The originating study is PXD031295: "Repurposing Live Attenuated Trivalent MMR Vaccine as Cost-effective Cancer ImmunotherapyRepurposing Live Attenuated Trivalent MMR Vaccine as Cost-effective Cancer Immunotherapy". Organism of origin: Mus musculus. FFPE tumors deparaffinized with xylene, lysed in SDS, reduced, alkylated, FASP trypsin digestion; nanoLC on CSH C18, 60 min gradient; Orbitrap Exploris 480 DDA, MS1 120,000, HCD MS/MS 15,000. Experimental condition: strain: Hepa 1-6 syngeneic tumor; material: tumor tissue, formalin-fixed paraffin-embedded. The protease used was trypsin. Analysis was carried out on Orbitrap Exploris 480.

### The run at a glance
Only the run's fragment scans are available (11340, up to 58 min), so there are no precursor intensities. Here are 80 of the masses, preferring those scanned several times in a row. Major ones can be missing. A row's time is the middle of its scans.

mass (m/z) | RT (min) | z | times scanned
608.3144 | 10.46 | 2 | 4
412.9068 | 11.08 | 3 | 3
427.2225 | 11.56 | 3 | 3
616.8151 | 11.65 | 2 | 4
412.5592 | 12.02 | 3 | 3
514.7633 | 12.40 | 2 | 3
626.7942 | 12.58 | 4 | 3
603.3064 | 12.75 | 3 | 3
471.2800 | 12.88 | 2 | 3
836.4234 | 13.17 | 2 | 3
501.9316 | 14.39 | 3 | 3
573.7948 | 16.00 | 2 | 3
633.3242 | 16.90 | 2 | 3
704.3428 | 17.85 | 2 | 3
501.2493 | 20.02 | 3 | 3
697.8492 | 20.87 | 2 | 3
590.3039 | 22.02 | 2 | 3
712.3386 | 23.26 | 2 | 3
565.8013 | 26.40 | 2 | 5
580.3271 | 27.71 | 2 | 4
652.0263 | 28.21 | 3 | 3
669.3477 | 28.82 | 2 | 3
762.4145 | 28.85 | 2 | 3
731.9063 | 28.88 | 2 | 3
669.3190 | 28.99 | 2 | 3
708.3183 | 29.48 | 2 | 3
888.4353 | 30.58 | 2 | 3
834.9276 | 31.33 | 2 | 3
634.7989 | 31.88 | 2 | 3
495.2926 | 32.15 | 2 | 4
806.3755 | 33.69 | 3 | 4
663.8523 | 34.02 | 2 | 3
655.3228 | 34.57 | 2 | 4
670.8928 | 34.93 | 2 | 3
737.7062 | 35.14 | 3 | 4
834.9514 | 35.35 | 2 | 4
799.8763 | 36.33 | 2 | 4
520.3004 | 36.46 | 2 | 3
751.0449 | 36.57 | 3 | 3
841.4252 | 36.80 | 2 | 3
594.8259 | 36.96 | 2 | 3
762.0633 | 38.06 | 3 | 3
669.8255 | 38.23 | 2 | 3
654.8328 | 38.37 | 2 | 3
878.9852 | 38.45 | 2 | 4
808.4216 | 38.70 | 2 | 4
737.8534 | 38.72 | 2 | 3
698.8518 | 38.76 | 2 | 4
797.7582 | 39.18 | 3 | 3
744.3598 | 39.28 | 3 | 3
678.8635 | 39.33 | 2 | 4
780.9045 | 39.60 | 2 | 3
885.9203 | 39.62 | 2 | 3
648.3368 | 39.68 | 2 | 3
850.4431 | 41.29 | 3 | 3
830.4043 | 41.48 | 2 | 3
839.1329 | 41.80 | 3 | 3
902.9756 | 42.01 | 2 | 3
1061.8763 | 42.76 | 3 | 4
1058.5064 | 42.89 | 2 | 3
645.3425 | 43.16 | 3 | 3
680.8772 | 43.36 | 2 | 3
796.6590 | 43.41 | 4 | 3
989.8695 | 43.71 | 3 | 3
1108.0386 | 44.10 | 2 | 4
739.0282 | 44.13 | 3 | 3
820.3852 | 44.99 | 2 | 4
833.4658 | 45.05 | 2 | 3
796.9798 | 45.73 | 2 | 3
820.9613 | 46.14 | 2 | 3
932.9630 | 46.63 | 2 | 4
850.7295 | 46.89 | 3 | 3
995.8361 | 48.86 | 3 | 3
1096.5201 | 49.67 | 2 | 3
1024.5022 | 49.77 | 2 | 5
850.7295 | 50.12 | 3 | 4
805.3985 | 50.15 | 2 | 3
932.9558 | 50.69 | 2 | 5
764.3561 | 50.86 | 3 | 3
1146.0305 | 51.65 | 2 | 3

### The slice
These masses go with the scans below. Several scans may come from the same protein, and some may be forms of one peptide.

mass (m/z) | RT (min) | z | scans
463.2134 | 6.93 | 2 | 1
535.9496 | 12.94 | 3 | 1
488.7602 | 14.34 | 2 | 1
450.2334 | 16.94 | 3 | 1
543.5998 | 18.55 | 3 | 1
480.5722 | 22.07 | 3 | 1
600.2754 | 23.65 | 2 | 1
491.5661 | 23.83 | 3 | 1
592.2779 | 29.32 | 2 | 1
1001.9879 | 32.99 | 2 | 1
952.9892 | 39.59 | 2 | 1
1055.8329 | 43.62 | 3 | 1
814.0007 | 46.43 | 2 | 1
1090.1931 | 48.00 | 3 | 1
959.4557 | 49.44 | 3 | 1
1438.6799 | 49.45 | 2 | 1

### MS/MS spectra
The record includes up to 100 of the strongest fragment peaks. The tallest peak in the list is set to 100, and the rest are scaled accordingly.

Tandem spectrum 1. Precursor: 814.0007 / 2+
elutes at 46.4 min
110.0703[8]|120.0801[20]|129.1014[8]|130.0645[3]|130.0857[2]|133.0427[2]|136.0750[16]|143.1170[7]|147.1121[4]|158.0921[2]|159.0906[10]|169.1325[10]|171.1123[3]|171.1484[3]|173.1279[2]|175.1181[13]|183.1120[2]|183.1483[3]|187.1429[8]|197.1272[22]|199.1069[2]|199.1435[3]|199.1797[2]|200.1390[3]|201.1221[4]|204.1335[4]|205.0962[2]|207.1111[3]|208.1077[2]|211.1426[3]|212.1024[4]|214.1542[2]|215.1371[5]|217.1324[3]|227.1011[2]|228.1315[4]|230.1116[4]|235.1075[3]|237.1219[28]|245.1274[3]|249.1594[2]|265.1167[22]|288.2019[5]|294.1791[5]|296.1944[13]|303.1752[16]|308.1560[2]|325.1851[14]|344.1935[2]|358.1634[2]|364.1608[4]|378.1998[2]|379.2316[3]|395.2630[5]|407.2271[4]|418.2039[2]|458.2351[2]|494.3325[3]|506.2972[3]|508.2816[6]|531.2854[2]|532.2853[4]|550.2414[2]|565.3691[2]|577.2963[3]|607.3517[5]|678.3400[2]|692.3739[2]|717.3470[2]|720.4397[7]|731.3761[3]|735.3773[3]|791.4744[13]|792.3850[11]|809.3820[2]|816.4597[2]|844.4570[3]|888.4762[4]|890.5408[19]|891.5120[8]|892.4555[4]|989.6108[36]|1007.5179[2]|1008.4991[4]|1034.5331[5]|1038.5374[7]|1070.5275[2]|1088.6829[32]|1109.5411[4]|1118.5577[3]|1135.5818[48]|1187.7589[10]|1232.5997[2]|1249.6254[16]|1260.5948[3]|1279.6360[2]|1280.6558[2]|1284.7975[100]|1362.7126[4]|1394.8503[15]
Annotated peaks:
175.1181  y1
508.2816  y4
607.3517  y5
720.4397  y6
791.4744  y7
890.5408  y8
989.6108  y9
1088.6829  y10
1187.7589  y11
1284.7975  y12
215.1371  b2
158.0921  y1-17
197.1272  b2-18
325.1851  b3-18
187.1429  a2
143.1170  internal VA-28
171.1123  internal VA
171.1484  internal VV-28
199.1435  internal VV
212.1024  internal TQ-18
230.1116  internal TQ
296.1944  internal PVV
395.2630  internal PVVV
494.3325  internal PVVVV
565.3691  internal PVVVVA
136.0750  imm(Y)
Proposed sequence: ITQPVVVVAIVGLYR [0.98]
From: Guanylate-binding protein 2 (Gbp2, Q9Z0E6) (or a close relative)

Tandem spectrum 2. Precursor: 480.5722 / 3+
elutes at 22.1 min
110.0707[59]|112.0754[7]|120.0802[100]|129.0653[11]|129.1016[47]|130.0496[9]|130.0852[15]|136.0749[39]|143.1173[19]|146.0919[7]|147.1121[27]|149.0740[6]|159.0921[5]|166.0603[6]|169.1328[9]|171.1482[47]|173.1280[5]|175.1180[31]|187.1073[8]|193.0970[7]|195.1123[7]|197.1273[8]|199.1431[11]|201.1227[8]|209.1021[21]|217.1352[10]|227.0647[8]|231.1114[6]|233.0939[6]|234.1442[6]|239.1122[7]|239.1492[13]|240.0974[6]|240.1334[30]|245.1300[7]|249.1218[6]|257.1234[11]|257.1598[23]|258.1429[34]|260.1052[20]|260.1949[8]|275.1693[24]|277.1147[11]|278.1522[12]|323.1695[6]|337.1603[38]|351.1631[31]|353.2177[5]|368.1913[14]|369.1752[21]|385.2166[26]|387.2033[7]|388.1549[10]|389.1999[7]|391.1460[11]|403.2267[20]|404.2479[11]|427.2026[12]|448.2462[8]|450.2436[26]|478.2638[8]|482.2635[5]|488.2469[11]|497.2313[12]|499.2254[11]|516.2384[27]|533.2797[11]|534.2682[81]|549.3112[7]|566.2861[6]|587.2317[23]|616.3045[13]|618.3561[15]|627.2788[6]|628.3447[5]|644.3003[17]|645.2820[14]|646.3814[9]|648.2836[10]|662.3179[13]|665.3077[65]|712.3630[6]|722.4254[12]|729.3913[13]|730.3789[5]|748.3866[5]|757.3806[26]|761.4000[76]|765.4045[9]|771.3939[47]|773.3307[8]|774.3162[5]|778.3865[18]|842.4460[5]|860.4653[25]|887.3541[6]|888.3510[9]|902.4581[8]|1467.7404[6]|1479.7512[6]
Annotated peaks:
147.1121  y1
275.1693  y2
403.2267  y3
534.2682  y4
665.3077  y5
778.3865  y6
257.1598  b2
662.3179  b5
129.1016  y1-18
130.0852  y1-17
258.1429  y2-17
385.2166  y3-18
648.2836  y5-17
239.1492  b2-18
240.1334  b2-17
120.0802  b2-18^2+
368.1913  b3-18
369.1752  b3-17
516.2384  b4-17
644.3003  b5-18
645.2820  b5-17
757.3806  b6-18
391.1460  internal MMQ
Proposed sequence: QKEFELMMQQK [0.99]
From: Guanylate-binding protein 2 (Gbp2, Q9Z0E6)
Another precursor seems to contribute: AHQLVMEGYNWC[+57.0215]HDR (4+, m/z 479.71): y1 175.1180, b2 209.1021, b3 337.1603, y3 427.2026, b4 450.2436, b5 549.3112, y4 587.2317, y6 887.3541

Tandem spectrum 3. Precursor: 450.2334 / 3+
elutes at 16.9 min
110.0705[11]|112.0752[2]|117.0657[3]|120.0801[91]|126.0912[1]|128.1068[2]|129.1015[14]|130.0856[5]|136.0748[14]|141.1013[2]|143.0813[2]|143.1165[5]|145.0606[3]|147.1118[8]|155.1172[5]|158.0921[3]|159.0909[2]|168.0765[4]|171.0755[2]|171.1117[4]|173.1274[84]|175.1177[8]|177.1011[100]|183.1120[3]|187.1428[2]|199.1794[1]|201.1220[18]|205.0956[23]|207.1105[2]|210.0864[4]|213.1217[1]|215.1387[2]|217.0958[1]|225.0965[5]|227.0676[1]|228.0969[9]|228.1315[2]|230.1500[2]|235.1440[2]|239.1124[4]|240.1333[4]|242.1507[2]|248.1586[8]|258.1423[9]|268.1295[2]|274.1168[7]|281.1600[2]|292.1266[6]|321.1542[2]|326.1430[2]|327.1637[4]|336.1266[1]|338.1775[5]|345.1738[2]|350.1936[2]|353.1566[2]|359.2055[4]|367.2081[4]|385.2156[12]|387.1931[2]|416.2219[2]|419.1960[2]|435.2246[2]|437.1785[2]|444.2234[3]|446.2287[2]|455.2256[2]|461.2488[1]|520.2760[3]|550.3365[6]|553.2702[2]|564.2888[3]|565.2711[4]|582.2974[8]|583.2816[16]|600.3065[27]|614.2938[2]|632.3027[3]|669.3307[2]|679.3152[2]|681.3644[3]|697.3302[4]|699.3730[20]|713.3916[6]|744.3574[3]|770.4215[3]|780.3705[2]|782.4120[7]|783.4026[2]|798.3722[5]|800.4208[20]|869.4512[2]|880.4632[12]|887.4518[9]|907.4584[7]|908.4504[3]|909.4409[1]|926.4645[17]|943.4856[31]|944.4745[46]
Annotated peaks:
147.1118  y1
248.1586  y2
385.2156  y3
600.3065  y5
699.3730  y6
350.1936  y6^2+
800.4208  y7
887.4518  y8
944.4745  y9
205.0956  b2
292.1266  b3
129.1015  y1-18
130.0856  y1-17
230.1500  y2-18
367.2081  y3-18
455.2256  y4-17
582.2974  y5-18
583.2816  y5-17
681.3644  y6-18
782.4120  y7-18
435.2246  y8-18^2+
926.4645  y9-18
520.2760  y10-18^2+
564.2888  y11-17^2+
274.1168  b3-18
632.3027  b7-18
177.1011  a2
444.2234  prec-18^3+
117.0657  internal GS-28
143.1165  internal LG-28
145.0606  internal GS
171.1117  internal LG
173.1274  internal SL-28
183.1120  internal SL-18
201.1220  internal SL
225.0965  internal SH
228.1315  internal VQ
239.1124  internal HT
240.1333  internal SLG-18
258.1423  internal SLG
326.1430  internal SHT
345.1738  internal SLGS
353.1566  internal QSH
110.0705  imm(H)
120.0801  imm(F)
Proposed sequence: GFSLGSTVQSHTK [0.99]
From: Guanylate-binding protein 2 (Gbp2, Q9Z0E6) (or a close relative)

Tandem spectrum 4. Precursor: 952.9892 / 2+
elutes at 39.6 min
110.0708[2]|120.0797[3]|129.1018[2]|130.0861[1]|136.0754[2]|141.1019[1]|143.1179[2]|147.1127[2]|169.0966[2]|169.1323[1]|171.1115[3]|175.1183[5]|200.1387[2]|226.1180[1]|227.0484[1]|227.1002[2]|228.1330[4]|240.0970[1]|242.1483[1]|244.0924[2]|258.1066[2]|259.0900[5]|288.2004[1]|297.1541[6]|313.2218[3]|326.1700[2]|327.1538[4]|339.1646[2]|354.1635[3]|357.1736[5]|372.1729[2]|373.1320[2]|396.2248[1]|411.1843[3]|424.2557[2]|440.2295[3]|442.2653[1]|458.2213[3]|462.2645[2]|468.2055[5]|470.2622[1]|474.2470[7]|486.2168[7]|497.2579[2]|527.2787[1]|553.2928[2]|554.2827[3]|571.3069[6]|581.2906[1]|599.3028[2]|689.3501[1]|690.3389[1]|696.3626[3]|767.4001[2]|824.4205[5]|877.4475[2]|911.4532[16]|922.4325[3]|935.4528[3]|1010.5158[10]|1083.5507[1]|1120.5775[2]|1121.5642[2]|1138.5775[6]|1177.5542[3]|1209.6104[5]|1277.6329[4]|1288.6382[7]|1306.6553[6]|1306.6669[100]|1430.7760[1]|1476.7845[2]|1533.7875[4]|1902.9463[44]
Annotated peaks:
175.1183  y1
288.2004  y2
462.2645  y4
824.4205  y8
911.4532  y9
1010.5158  y10
1306.6669  y13
1476.7845  y15
1533.7875  y16
259.0900  b2
372.1729  b3
486.2168  b5
599.3028  b6
696.3626  b7
767.4001  b8
1138.5775  b12
1209.6104  b13
497.2579  y10-17^2+
1288.6382  y13-18
354.1635  b3-18
411.1843  b4-18
468.2055  b5-18
581.2906  b6-18
877.4475  b9-18
1120.5775  b12-18
1121.5642  b12-17
458.2213  a5
571.3069  a6
141.1019  internal PA-28
143.1179  internal LG-28
169.0966  internal PA
171.1115  internal LG
200.1387  internal QV-28
228.1330  internal QV
297.1541  internal PAQ
357.1736  internal ELGG
396.2248  internal PAQV
120.0797  imm(F)
Proposed sequence: EELGGIPAQVSGASFSSLR [0.99]
From: Tapasin-related protein (Tapbpl, Q8VD31)

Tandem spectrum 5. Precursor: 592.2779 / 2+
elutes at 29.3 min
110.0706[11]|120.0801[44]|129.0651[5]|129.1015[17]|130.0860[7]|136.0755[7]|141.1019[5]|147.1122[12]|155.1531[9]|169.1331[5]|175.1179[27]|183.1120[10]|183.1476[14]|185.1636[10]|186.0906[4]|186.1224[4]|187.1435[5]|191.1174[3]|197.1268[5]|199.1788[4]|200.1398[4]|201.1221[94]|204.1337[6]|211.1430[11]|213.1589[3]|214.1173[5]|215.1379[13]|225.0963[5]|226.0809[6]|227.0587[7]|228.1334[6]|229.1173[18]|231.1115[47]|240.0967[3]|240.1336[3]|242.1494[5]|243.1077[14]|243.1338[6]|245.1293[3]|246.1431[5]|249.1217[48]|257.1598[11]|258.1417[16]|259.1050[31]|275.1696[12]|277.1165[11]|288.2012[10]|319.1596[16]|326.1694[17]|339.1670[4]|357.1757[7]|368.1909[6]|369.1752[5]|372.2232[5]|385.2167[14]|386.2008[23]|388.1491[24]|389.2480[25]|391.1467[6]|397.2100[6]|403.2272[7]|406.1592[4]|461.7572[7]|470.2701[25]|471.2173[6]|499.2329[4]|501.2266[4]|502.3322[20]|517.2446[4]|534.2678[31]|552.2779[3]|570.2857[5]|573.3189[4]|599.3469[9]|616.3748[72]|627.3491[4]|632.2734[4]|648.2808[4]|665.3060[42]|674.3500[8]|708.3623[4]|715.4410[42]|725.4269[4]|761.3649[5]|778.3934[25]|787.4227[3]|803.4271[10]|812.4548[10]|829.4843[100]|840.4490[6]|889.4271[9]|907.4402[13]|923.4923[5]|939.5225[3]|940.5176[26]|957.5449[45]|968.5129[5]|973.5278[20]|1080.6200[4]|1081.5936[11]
Relative to scan 2, the neutral mass is about 256.15 Da lighter. Recurring here: that scan's y1, y2, y3, y4, y5 and y6. Moved by the same mass: that scan's b5 to 406.1592 (b3 here).
Annotated peaks:
147.1122  y1
275.1696  y2
403.2272  y3
534.2678  y4
665.3060  y5
778.3934  y6
907.4402  y7
277.1165  b2
406.1592  b3
129.1015  y1-18
130.0860  y1-17
257.1598  y2-18
258.1417  y2-17
385.2167  y3-18
386.2008  y3-17
517.2446  y4-17
648.2808  y5-17
761.3649  y6-17
889.4271  y7-18
259.1050  b2-18
388.1491  b3-18
501.2266  b4-18
632.2734  b5-18
249.1217  a2
391.1467  internal MMQ
120.0801  imm(F)
Proposed sequence: EFELMMQQK [0.99]
From: Guanylate-binding protein 2 (Gbp2, Q9Z0E6)

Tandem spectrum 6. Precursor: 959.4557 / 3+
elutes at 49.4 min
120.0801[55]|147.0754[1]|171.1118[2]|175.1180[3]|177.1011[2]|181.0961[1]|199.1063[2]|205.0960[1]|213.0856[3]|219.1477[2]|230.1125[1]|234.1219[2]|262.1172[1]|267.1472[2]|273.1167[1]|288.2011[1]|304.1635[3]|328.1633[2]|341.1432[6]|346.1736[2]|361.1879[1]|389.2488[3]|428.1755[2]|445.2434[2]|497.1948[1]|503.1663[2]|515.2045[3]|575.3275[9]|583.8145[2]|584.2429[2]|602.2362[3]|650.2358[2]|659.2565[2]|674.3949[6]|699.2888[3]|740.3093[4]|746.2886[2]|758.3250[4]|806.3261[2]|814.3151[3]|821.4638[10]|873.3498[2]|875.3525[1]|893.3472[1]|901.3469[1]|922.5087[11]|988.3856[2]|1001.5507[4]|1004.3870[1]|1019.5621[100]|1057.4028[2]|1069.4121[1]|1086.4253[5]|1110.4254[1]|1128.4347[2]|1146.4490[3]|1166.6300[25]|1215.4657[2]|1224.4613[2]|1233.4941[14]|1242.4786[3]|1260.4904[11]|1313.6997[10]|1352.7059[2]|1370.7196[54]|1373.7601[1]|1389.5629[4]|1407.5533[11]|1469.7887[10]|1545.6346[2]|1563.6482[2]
Annotated peaks:
175.1180  y1
288.2011  y2
389.2488  y3
575.3275  y4
674.3949  y5
821.4638  y6
922.5087  y7
1019.5621  y8
1166.6300  y9
583.8145  y9^2+
1313.6997  y10
1370.7196  y11
1469.7887  y12
515.2045  b5
602.2362  b6
659.2565  b7
758.3250  b8
873.3498  b9
988.3856  b10
1146.4490  b12
1260.4904  b13
1407.5533  b14
1563.6482  b16
1001.5507  y8-18
1352.7059  y11-18
497.1948  b5-18
1057.4028  b11-18
1128.4347  b12-18
1242.4786  b13-18
1545.6346  b16-18
147.0754  a2
171.1118  internal PT-28
177.1011  internal GF-28
181.0961  internal PT-18
199.1063  internal PT
205.0960  internal GF
213.0856  internal PD
234.1219  internal NF-28
262.1172  internal NF
273.1167  internal QSG
304.1635  internal FVG
328.1633  internal FPT-18
341.1432  internal PDQ
346.1736  internal FPT
361.1879  internal NFV
428.1755  internal SPDQ
445.2434  internal PTFV
120.0801  imm(F)
Proposed sequence: SSPDQSGVDDSANFVGFFPTFVWTLR [0.99]
From: Guanylate-binding protein 2 (Gbp2, Q9Z0E6)

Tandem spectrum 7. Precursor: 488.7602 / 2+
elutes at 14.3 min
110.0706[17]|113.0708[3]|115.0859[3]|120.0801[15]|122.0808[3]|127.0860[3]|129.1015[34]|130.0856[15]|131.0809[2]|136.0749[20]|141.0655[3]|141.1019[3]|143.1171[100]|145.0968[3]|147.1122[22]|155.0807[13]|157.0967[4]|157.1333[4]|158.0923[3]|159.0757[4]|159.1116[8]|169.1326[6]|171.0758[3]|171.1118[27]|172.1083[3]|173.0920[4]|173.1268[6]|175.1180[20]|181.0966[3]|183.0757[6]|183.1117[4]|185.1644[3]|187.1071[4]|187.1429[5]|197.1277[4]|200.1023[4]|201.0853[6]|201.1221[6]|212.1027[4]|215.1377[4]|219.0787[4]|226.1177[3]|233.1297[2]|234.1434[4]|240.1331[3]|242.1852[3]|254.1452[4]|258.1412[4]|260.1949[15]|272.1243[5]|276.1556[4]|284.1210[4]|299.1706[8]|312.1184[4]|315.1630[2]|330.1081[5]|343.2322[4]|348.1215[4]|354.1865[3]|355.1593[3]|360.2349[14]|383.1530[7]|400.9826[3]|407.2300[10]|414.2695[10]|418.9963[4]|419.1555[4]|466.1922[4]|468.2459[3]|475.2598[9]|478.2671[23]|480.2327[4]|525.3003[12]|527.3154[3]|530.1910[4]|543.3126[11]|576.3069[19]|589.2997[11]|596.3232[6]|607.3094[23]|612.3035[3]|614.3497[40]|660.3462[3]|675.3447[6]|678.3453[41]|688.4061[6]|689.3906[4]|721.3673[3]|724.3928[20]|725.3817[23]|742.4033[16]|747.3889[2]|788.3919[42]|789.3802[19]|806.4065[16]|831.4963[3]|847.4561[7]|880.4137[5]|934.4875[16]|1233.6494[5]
Annotated peaks:
147.1122  y1
260.1949  y2
407.2300  y3
478.2671  y4
607.3094  y5
678.3453  y6
806.4065  y7
171.1118  b2
299.1706  b3
129.1015  y1-18
130.0856  y1-17
242.1852  y2-18
343.2322  y3-64
414.2695  y4-64
543.3126  y5-64
589.2997  y5-18
614.3497  y6-64
742.4033  y7-64
788.3919  y7-18
789.3802  y7-17
143.1171  a2
272.1243  internal AEA
330.1081  internal EAM[+15.9949]-18
348.1215  internal EAM[+15.9949]
419.1555  internal AEAM[+15.9949]
Proposed sequence: GLQAEAM[+15.9949]LK [0.99]
From: Guanylate-binding protein 2 (Gbp2, Q9Z0E6)

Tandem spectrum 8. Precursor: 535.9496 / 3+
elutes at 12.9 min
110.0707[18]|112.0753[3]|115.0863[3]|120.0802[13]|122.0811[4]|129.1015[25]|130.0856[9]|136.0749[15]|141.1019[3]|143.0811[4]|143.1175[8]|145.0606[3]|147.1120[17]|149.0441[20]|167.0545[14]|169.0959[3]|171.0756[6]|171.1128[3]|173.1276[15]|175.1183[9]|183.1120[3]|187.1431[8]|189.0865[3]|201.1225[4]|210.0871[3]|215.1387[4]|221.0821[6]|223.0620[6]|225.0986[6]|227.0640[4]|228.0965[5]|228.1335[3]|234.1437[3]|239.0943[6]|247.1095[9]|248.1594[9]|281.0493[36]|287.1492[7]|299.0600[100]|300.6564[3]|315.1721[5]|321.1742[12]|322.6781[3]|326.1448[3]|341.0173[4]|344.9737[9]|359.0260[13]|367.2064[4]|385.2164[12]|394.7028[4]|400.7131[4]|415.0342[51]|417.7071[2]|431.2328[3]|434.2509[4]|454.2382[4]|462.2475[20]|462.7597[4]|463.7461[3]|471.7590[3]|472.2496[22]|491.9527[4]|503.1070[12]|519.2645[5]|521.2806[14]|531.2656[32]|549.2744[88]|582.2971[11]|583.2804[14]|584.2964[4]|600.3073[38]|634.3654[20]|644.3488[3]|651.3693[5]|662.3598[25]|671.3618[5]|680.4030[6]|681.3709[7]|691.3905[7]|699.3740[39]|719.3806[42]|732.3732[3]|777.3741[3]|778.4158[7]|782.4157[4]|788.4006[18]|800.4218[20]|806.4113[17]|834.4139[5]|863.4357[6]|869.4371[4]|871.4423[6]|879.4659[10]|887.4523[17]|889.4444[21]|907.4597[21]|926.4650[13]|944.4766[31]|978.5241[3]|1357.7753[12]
Against scan 3, this peptide measures about 257.15 Da heavier. Shared peaks include that scan's y1, y2, y3, y5, y6, y7, y8 and y9. Moved by the same mass: that scan's b2 to 462.2475 (b4 here), b3 to 549.2744 (b5 here).
Annotated peaks:
147.1120  y1
248.1594  y2
385.2164  y3
472.2496  y4
600.3073  y5
300.6564  y5^2+
699.3740  y6
800.4218  y7
400.7131  y7^2+
887.4523  y8
944.4766  y9
315.1721  b3
462.2475  b4
549.2744  b5
662.3598  b6
719.3806  b7
806.4113  b8
907.4597  b9
129.1015  y1-18
130.0856  y1-17
367.2064  y3-18
454.2382  y4-18
582.2971  y5-18
583.2804  y5-17
681.3709  y6-18
782.4157  y7-18
869.4371  y8-18
926.4650  y9-18
531.2656  b5-18
644.3488  b6-18
322.6781  b6-18^2+
788.4006  b8-18
394.7028  b8-18^2+
889.4444  b9-18
434.2509  a4
521.2806  a5
634.3654  a6
778.4158  a8
879.4659  a9
143.1175  internal LG-28
145.0606  internal GS
171.0756  internal ST-18
171.1128  internal LG
173.1276  internal SL-28
183.1120  internal SL-18
189.0865  internal ST
201.1225  internal SL
225.0986  internal SH
228.1335  internal VQ
326.1448  internal SHT
110.0707  imm(H)
120.0802  imm(F)
Proposed sequence: RTGFSLGSTVQSHTK [0.99]
From: Guanylate-binding protein 2 (Gbp2, Q9Z0E6) (or a close relative)

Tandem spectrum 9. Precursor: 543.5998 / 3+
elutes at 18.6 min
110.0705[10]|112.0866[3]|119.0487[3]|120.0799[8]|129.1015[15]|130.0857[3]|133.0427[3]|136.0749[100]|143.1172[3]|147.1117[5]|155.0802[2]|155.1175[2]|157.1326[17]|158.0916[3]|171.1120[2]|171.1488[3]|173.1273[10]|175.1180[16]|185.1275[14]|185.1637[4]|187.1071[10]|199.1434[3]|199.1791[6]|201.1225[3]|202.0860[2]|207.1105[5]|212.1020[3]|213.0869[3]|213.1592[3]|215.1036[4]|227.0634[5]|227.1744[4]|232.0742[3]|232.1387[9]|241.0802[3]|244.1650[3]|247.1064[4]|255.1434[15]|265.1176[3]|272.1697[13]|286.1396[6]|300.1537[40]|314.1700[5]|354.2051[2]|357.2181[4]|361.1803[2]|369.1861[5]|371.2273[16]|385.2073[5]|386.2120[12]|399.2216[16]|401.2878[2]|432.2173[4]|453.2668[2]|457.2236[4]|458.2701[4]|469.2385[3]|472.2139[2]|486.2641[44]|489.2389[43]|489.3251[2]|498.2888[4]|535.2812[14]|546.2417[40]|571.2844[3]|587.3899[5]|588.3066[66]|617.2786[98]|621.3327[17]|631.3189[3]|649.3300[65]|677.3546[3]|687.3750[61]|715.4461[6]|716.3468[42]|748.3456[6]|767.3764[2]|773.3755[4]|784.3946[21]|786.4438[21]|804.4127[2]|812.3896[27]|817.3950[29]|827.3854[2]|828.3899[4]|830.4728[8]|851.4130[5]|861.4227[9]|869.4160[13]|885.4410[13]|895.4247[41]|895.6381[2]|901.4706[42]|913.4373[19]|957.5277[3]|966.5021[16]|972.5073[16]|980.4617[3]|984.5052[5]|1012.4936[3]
Annotated peaks:
175.1180  y1
272.1697  y2
386.2120  y3
546.2417  y4
617.2786  y5
716.3468  y6
817.3950  y7
980.4617  y8
486.2641  b4
649.3300  b5
812.3896  b6
913.4373  b7
457.2236  b7^2+
158.0916  y1-17
255.1434  y2-17
369.1861  y3-17
469.2385  b4-17
631.3189  b5-18
895.4247  b7-18
458.2701  a4
621.3327  a5
784.3946  a6
885.4410  a7
143.1172  internal VA-28
171.1120  internal VA
173.1273  internal SL-28
201.1225  internal SL
212.1020  internal NP
232.0742  internal AC[+57.0215]
247.1064  internal YT-18
265.1176  internal YT
112.0866  imm(R-17)
133.0427  imm(C(cam))
136.0749  imm(Y)
Proposed sequence: RSLEYYTVAC[+57.0215]NPR [0.99]
From: Eosinophil cationic protein 2 (Ear2, P97425)

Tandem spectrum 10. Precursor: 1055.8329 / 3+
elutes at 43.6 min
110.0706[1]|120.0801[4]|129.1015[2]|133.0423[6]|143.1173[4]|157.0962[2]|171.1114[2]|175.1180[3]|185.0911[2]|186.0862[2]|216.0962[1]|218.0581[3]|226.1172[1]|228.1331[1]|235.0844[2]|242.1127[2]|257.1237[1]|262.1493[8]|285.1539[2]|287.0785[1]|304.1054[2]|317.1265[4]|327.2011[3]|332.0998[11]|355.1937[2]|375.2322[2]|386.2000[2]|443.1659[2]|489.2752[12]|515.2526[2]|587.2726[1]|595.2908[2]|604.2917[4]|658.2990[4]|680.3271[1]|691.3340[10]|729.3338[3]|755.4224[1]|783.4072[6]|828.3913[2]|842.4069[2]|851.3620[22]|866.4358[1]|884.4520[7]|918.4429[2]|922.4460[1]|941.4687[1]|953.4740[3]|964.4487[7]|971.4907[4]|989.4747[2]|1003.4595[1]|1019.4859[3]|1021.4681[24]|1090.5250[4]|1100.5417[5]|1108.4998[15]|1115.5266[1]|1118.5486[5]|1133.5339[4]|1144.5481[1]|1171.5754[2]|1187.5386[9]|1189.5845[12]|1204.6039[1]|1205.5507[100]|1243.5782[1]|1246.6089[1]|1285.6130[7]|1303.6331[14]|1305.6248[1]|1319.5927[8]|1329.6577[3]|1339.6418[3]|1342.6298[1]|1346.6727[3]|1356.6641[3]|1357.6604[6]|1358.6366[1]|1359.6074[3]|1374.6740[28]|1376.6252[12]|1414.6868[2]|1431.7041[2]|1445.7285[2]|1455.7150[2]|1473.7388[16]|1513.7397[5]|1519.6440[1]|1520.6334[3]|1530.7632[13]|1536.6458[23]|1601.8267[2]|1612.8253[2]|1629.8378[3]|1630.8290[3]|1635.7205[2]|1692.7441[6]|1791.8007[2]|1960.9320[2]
Annotated peaks:
175.1180  y1
262.1493  y2
375.2322  y3
489.2752  y4
691.3340  y6
851.3620  y7
964.4487  y8
1021.4681  y9
1108.4998  y10
1205.5507  y11
1319.5927  y12
1376.6252  y13
1536.6458  y14
1635.7205  y15
1692.7441  y16
1791.8007  y17
171.1114  b2
285.1539  b3
386.2000  b4
783.4072  b7
884.4520  b8
971.4907  b9
1118.5486  b10
1189.5845  b11
1303.6331  b12
1374.6740  b13
1473.7388  b14
1530.7632  b15
1629.8378  b16
1960.9320  b19
587.2726  y5-17
1003.4595  y9-18
1187.5386  y11-18
515.2526  b5-18
953.4740  b9-18
1100.5417  b10-18
1171.5754  b11-18
1285.6130  b12-18
1356.6641  b13-18
1455.7150  b14-18
1513.7397  b15-17
143.1173  a2
1346.6727  a13
1601.8267  a16
129.1015  internal VG-28
157.0962  internal VG
185.0911  internal PS
186.0862  internal AN
216.0962  internal NT
218.0581  internal C[+57.0215]G
228.1331  internal LN
242.1127  internal PSG
257.1237  internal ANA
317.1265  internal GVC[+57.0215]
327.2011  internal AVGV
332.0998  internal C[+57.0215]GN
355.1937  internal PSGL
110.0706  imm(H)
120.0801  imm(F)
133.0423  imm(C(cam))
1630.8290  b16 iso1
Proposed sequence: GLNTFLHTSFANAVGVC[+57.0215]GNPSGLC[+57.0215]SDNISR [0.99]
From: Eosinophil cationic protein 2 (Ear2, P97425) (or a close relative)

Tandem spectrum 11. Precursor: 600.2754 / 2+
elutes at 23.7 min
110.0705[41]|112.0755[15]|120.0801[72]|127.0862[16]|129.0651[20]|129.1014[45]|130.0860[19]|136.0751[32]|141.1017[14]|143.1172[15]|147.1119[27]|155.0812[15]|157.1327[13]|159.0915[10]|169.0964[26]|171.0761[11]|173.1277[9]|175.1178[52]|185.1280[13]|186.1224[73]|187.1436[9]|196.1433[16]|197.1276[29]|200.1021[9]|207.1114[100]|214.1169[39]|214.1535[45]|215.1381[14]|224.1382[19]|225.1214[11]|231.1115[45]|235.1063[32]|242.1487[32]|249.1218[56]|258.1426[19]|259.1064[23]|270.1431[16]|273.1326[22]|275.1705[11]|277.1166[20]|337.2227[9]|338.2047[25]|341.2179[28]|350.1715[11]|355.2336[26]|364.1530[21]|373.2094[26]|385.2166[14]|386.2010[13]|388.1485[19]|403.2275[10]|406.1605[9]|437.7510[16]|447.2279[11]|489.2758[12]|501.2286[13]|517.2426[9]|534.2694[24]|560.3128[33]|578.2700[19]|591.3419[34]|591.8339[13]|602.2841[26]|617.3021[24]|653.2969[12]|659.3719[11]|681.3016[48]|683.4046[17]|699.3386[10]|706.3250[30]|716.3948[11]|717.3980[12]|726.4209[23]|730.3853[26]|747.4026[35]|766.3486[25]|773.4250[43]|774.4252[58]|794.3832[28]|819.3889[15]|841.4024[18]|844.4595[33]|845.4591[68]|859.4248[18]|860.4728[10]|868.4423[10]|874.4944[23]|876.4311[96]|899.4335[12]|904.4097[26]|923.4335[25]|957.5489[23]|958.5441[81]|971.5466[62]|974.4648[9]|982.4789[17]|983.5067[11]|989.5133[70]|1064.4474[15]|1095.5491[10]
Against scan 5, the neutral mass is about 15.99 Da heavier. Shared peaks include scan 5's b2, b3, y1, y2, y3 and y4. Moved by the same mass: scan 5's y5 to 681.3016, y6 to 794.3832, y7 to 923.4335.
Annotated peaks:
147.1119  y1
275.1705  y2
403.2275  y3
534.2694  y4
681.3016  y5
794.3832  y6
923.4335  y7
277.1166  b2
406.1605  b3
129.1014  y1-18
130.0860  y1-17
258.1426  y2-17
385.2166  y3-18
386.2010  y3-17
517.2426  y4-17
617.3021  y5-64
730.3853  y6-64
859.4248  y7-64
259.1064  b2-18
388.1485  b3-18
501.2286  b4-18
249.1218  a2
120.0801  imm(F)
Proposed sequence: EFELM[+15.9949]MQQK [0.95]
From: Guanylate-binding protein 2 (Gbp2, Q9Z0E6)
Another precursor seems to contribute: QLLAGGVAGAVSR (2+, m/z 599.85): y1 175.1178, b2 242.1487, b3 355.2336, y5 489.2758, y6 560.3128, y9 773.4250, y10 844.4595

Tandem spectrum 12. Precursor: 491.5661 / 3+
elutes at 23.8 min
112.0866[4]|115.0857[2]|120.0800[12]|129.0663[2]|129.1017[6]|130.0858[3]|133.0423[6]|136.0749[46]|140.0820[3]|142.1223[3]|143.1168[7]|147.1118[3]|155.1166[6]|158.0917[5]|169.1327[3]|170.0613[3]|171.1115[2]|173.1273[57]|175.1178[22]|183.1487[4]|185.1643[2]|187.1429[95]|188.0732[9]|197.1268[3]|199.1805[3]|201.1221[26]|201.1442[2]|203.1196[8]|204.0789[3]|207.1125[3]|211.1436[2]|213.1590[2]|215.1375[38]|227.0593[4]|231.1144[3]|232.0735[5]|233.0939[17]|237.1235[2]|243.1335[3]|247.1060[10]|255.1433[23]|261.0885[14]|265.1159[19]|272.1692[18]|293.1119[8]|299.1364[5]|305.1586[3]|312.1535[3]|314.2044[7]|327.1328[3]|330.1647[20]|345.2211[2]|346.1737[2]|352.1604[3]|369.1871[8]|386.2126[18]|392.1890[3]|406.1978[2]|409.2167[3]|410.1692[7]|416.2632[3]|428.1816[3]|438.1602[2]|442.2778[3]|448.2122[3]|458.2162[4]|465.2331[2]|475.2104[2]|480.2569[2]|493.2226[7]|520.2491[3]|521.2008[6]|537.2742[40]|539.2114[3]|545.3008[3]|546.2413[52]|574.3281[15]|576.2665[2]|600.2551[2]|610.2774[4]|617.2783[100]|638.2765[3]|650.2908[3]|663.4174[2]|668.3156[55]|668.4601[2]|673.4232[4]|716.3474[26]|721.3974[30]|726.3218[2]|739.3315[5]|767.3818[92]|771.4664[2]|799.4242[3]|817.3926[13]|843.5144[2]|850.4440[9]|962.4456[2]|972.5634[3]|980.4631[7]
Compared with scan 9, the neutral mass is about 156.10 Da lighter. The peaks in common include that scan's y1, y2, y3, y4, y5, y6, y7 and y8. Shifted by that mass: scan 9's b4 to 330.1647 (b3 here), b5 to 493.2226 (b4 here).
Annotated peaks:
175.1178  y1
272.1692  y2
386.2126  y3
546.2413  y4
617.2783  y5
716.3474  y6
817.3926  y7
980.4631  y8
201.1221  b2
330.1647  b3
493.2226  b4
158.0917  y1-17
255.1433  y2-17
369.1871  y3-17
600.2551  y5-17
962.4456  y8-18
312.1535  b3-18
475.2104  b4-18
638.2765  b5-18
739.3315  b6-18
173.1273  a2
465.2331  a4
143.1168  internal VA-28
171.1115  internal VA
204.0789  internal AC[+57.0215]-28
215.1375  internal LE-28
232.0735  internal AC[+57.0215]
237.1235  internal YT-28
243.1335  internal LE
247.1060  internal YT-18
265.1159  internal YT
293.1119  internal EY
299.1364  internal YY-28
327.1328  internal YY
406.1978  internal LEY
410.1692  internal YYT-18
428.1816  internal YYT
112.0866  imm(R-17)
133.0423  imm(C(cam))
136.0749  imm(Y)
Proposed sequence: SLEYYTVAC[+57.0215]NPR [0.99]
From: Eosinophil cationic protein 2 (Ear2, P97425)

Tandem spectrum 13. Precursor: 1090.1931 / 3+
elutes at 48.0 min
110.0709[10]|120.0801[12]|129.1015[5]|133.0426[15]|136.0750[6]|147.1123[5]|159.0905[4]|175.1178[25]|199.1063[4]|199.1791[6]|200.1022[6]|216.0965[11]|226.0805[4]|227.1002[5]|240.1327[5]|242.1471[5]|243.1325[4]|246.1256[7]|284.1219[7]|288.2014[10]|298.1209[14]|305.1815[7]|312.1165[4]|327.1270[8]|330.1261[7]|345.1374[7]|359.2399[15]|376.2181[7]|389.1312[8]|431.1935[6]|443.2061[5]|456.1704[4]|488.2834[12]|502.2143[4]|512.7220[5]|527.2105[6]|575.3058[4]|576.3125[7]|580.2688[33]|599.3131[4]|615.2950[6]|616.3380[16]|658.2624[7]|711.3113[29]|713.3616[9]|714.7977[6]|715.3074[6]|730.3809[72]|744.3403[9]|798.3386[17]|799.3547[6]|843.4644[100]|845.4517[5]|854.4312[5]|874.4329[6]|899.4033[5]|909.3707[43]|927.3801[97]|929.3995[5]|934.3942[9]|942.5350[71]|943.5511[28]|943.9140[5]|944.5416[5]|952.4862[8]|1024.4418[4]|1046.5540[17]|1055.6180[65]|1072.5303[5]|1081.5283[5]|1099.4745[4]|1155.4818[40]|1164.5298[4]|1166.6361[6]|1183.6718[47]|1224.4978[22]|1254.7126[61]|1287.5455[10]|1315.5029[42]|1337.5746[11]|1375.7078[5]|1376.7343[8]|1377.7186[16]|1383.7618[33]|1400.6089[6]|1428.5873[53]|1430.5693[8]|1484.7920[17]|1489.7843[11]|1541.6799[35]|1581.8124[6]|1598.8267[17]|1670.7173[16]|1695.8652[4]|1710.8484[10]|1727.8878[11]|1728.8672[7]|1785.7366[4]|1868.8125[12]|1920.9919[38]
Annotated peaks:
175.1178  y1
288.2014  y2
359.2399  y3
488.2834  y4
616.3380  y5
730.3809  y6
843.4644  y7
942.5350  y8
1055.6180  y9
1183.6718  y10
1254.7126  y11
1383.7618  y12
1484.7920  y13
1598.8267  y14
1727.8878  y15
330.1261  b3
443.2061  b4
580.2688  b5
711.3113  b6
798.3386  b7
927.3801  b8
1024.4418  b9
512.7220  b9^2+
1155.4818  b10
1315.5029  b11
658.2624  b11^2+
1428.5873  b12
714.7977  b12^2+
1541.6799  b13
1670.7173  b14
599.3131  y5-17
713.3616  y6-17
1166.6361  y10-17
1581.8124  y14-17
1710.8484  y15-17
312.1165  b3-18
909.3707  b8-18
934.3942  b16-18^2+
199.1063  internal EP-28
200.1022  internal AQ
216.0965  internal NT
227.1002  internal EP
242.1471  internal QL
243.1325  internal EI
327.1270  internal ENT-18
345.1374  internal ENT
389.1312  internal PMC[+57.0215]
502.2143  internal PMC[+57.0215]L
615.2950  internal PMC[+57.0215]LI
744.3403  internal PMC[+57.0215]LIE
110.0709  imm(H)
133.0426  imm(C(cam))
Proposed sequence: [+42.0106]-ASEIHMSEPMC[+57.0215]LIENTEAQLVINQEALR [0.99]
From: Guanylate-binding protein 2 (Gbp2, Q9Z0E6) (or a close relative)

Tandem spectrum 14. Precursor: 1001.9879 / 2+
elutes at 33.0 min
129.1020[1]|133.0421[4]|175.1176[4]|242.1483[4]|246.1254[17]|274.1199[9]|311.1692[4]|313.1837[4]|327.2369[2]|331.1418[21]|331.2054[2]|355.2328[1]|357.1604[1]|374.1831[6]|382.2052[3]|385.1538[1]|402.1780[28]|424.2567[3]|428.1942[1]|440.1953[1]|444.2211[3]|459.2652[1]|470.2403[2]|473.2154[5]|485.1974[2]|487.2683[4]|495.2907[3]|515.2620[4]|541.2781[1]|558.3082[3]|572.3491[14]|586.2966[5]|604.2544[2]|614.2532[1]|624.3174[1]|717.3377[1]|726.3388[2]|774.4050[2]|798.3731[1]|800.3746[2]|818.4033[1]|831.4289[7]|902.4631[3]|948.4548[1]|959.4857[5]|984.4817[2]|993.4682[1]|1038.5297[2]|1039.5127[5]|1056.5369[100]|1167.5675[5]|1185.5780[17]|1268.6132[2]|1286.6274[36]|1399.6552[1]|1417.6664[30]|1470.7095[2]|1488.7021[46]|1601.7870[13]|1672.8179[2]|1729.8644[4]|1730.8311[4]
Annotated peaks:
175.1176  y1
331.2054  y3
459.2652  y4
572.3491  y5
774.4050  y7
831.4289  y8
902.4631  y9
959.4857  y10
1056.5369  y11
1185.5780  y12
1286.6274  y13
1417.6664  y14
1488.7021  y15
1601.7870  y16
1672.8179  y17
274.1199  b2
331.1418  b3
402.1780  b4
515.2620  b5
586.2966  b6
717.3377  b7
1038.5297  y11-18
1039.5127  y11-17
1167.5675  y12-18
1268.6132  y13-18
1399.6552  y14-18
800.3746  b8-18
133.0421  a1
246.1254  a2
374.1831  a4
487.2683  a5
993.4682  prec-17^2+
242.1483  internal LQ
313.1837  internal GAIA
355.2328  internal IGAI
485.1974  internal PGAGSD
Proposed sequence: C[+57.0215]IGAIAMTEPGAGSDLQGVR [0.99]
From: Long-chain specific acyl-CoA dehydrogenase, mitochondrial (Acadl, P51174)

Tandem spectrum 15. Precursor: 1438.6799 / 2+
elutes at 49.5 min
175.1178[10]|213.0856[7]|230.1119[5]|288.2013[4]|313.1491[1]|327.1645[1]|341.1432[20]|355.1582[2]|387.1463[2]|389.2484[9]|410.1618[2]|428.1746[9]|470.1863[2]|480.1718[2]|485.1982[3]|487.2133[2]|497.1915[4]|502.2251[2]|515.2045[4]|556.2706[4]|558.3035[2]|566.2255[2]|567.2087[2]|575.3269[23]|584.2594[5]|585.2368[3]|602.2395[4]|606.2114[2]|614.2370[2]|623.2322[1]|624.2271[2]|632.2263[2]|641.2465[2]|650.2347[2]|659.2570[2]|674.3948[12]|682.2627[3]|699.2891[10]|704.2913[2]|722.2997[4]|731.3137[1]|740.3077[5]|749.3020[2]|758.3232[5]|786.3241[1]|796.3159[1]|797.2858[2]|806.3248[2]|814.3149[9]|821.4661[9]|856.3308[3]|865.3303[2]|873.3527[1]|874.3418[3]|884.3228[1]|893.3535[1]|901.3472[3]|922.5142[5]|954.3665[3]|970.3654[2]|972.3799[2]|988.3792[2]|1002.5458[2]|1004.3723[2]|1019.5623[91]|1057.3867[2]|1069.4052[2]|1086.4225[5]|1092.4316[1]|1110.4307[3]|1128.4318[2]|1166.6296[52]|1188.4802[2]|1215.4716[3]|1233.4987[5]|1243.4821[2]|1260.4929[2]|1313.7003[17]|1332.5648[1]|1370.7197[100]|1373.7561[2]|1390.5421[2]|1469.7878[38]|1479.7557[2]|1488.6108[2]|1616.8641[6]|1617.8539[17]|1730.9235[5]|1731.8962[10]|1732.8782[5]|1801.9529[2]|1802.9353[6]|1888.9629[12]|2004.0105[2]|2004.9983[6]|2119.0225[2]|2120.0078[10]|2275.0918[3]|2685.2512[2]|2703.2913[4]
Same neutral mass as scan 6, at another charge and at about the same time. Recurring here: scan 6's y5, y6, y7, y8, y9, y10, y11 and y12.
Annotated peaks:
175.1178  y1
288.2013  y2
389.2484  y3
575.3269  y4
674.3948  y5
821.4661  y6
922.5142  y7
1019.5623  y8
1166.6296  y9
1313.7003  y10
1370.7197  y11
1469.7878  y12
1616.8641  y13
1888.9629  y16
2004.0105  y17
2119.0225  y18
2275.0918  y20
387.1463  b4
515.2045  b5
602.2395  b6
659.2570  b7
758.3232  b8
873.3527  b9
988.3792  b10
1260.4929  b13
558.3035  y4-17
1002.5458  y8-17
497.1915  b5-18
641.2465  b7-18
856.3308  b9-17
970.3654  b10-18
1128.4318  b12-18
1390.5421  b14-17
1488.6108  b15-18
487.2133  a5
213.0856  internal PD
341.1432  internal PDQ
428.1746  internal SPDQ
485.1982  internal PDQSG
Proposed sequence: SSPDQSGVDDSANFVGFFPTFVWTLR [0.99]
From: Guanylate-binding protein 2 (Gbp2, Q9Z0E6)

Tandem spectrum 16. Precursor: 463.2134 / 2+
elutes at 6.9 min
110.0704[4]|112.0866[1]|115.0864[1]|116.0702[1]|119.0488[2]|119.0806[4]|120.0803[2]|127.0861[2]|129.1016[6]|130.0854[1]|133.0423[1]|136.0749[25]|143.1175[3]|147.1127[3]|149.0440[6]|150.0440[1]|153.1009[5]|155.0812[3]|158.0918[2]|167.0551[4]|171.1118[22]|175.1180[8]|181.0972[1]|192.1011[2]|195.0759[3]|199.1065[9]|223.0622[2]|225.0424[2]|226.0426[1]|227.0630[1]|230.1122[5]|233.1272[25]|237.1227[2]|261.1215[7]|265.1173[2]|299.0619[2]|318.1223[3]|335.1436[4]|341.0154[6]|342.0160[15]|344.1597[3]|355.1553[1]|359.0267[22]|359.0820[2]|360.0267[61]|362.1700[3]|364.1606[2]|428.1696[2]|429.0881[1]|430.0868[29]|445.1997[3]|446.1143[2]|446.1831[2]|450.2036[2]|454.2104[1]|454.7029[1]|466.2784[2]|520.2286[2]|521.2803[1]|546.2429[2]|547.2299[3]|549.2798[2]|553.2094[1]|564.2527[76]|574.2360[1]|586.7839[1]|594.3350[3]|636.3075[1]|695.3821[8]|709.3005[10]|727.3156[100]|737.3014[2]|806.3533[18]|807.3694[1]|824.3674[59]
Annotated peaks:
175.1180  y1
335.1436  y2
564.2527  y4
727.3156  y5
364.1606  y5^2+
824.3674  y6
199.1065  b2
362.1700  b3
158.0918  y1-17
318.1223  y2-17
446.1831  y3-17
546.2429  y4-18
547.2299  y4-17
709.3005  y5-18
355.1553  y5-18^2+
806.3533  y6-18
181.0972  b2-18
344.1597  b3-18
171.1118  a2
454.2104  prec-18^2+
230.1122  internal TQ
233.1272  internal PY-28
237.1227  internal YT-28
261.1215  internal PY
265.1173  internal YT
112.0866  imm(R-17)
133.0423  imm(C(cam))
136.0749  imm(Y)
Proposed sequence: TPYTQC[+57.0215]R [0.99]
From: Eosinophil cationic protein 2 (Ear2, P97425)

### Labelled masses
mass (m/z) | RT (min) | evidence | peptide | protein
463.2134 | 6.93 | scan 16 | TPYTQC[+57.0215]R | Ear2
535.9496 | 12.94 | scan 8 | RTGFSLGSTVQSHTK | Gbp2 (or a close relative)
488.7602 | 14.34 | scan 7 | GLQAEAM[+15.9949]LK | Gbp2
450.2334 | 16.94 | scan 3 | GFSLGSTVQSHTK | Gbp2 (or a close relative)
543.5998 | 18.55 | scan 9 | RSLEYYTVAC[+57.0215]NPR | Ear2
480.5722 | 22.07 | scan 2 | QKEFELMMQQK | Gbp2
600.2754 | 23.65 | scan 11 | EFELM[+15.9949]MQQK | Gbp2
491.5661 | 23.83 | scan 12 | SLEYYTVAC[+57.0215]NPR | Ear2
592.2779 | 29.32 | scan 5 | EFELMMQQK | Gbp2
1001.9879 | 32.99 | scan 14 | C[+57.0215]IGAIAMTEPGAGSDLQGVR | Acadl
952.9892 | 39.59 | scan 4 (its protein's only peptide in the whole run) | EELGGIPAQVSGASFSSLR | Tapbpl (rests on one peptide)
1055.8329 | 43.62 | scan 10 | GLNTFLHTSFANAVGVC[+57.0215]GNPSGLC[+57.0215]SDNISR | Ear2 (or a close relative)
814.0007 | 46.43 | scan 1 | ITQPVVVVAIVGLYR | Gbp2 (or a close relative)
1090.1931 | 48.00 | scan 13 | [+42.0106]-ASEIHMSEPMC[+57.0215]LIENTEAQLVINQEALR | Gbp2 (or a close relative)
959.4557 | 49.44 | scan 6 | SSPDQSGVDDSANFVGFFPTFVWTLR | Gbp2
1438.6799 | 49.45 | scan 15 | SSPDQSGVDDSANFVGFFPTFVWTLR | Gbp2

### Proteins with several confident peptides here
- Scans 1, 2, 3, 5, 6, 7, 8, 11, 13 and 15: 8 peptides of Guanylate-binding protein 2 (Gbp2, Q9Z0E6). These scans cover residues 2-29, 34-48, 62-76, 156-181, 452-460 and 508-518 of its 589 residues. 4 of the peptides could also come from a close relative.
- Scans 9, 10, 12 and 16: 4 peptides of Eosinophil cationic protein 2 (Ear2, P97425). These scans cover residues 63-92, 114-120 and 125-137 of its 156 residues. 1 of the peptides could also come from a close relative.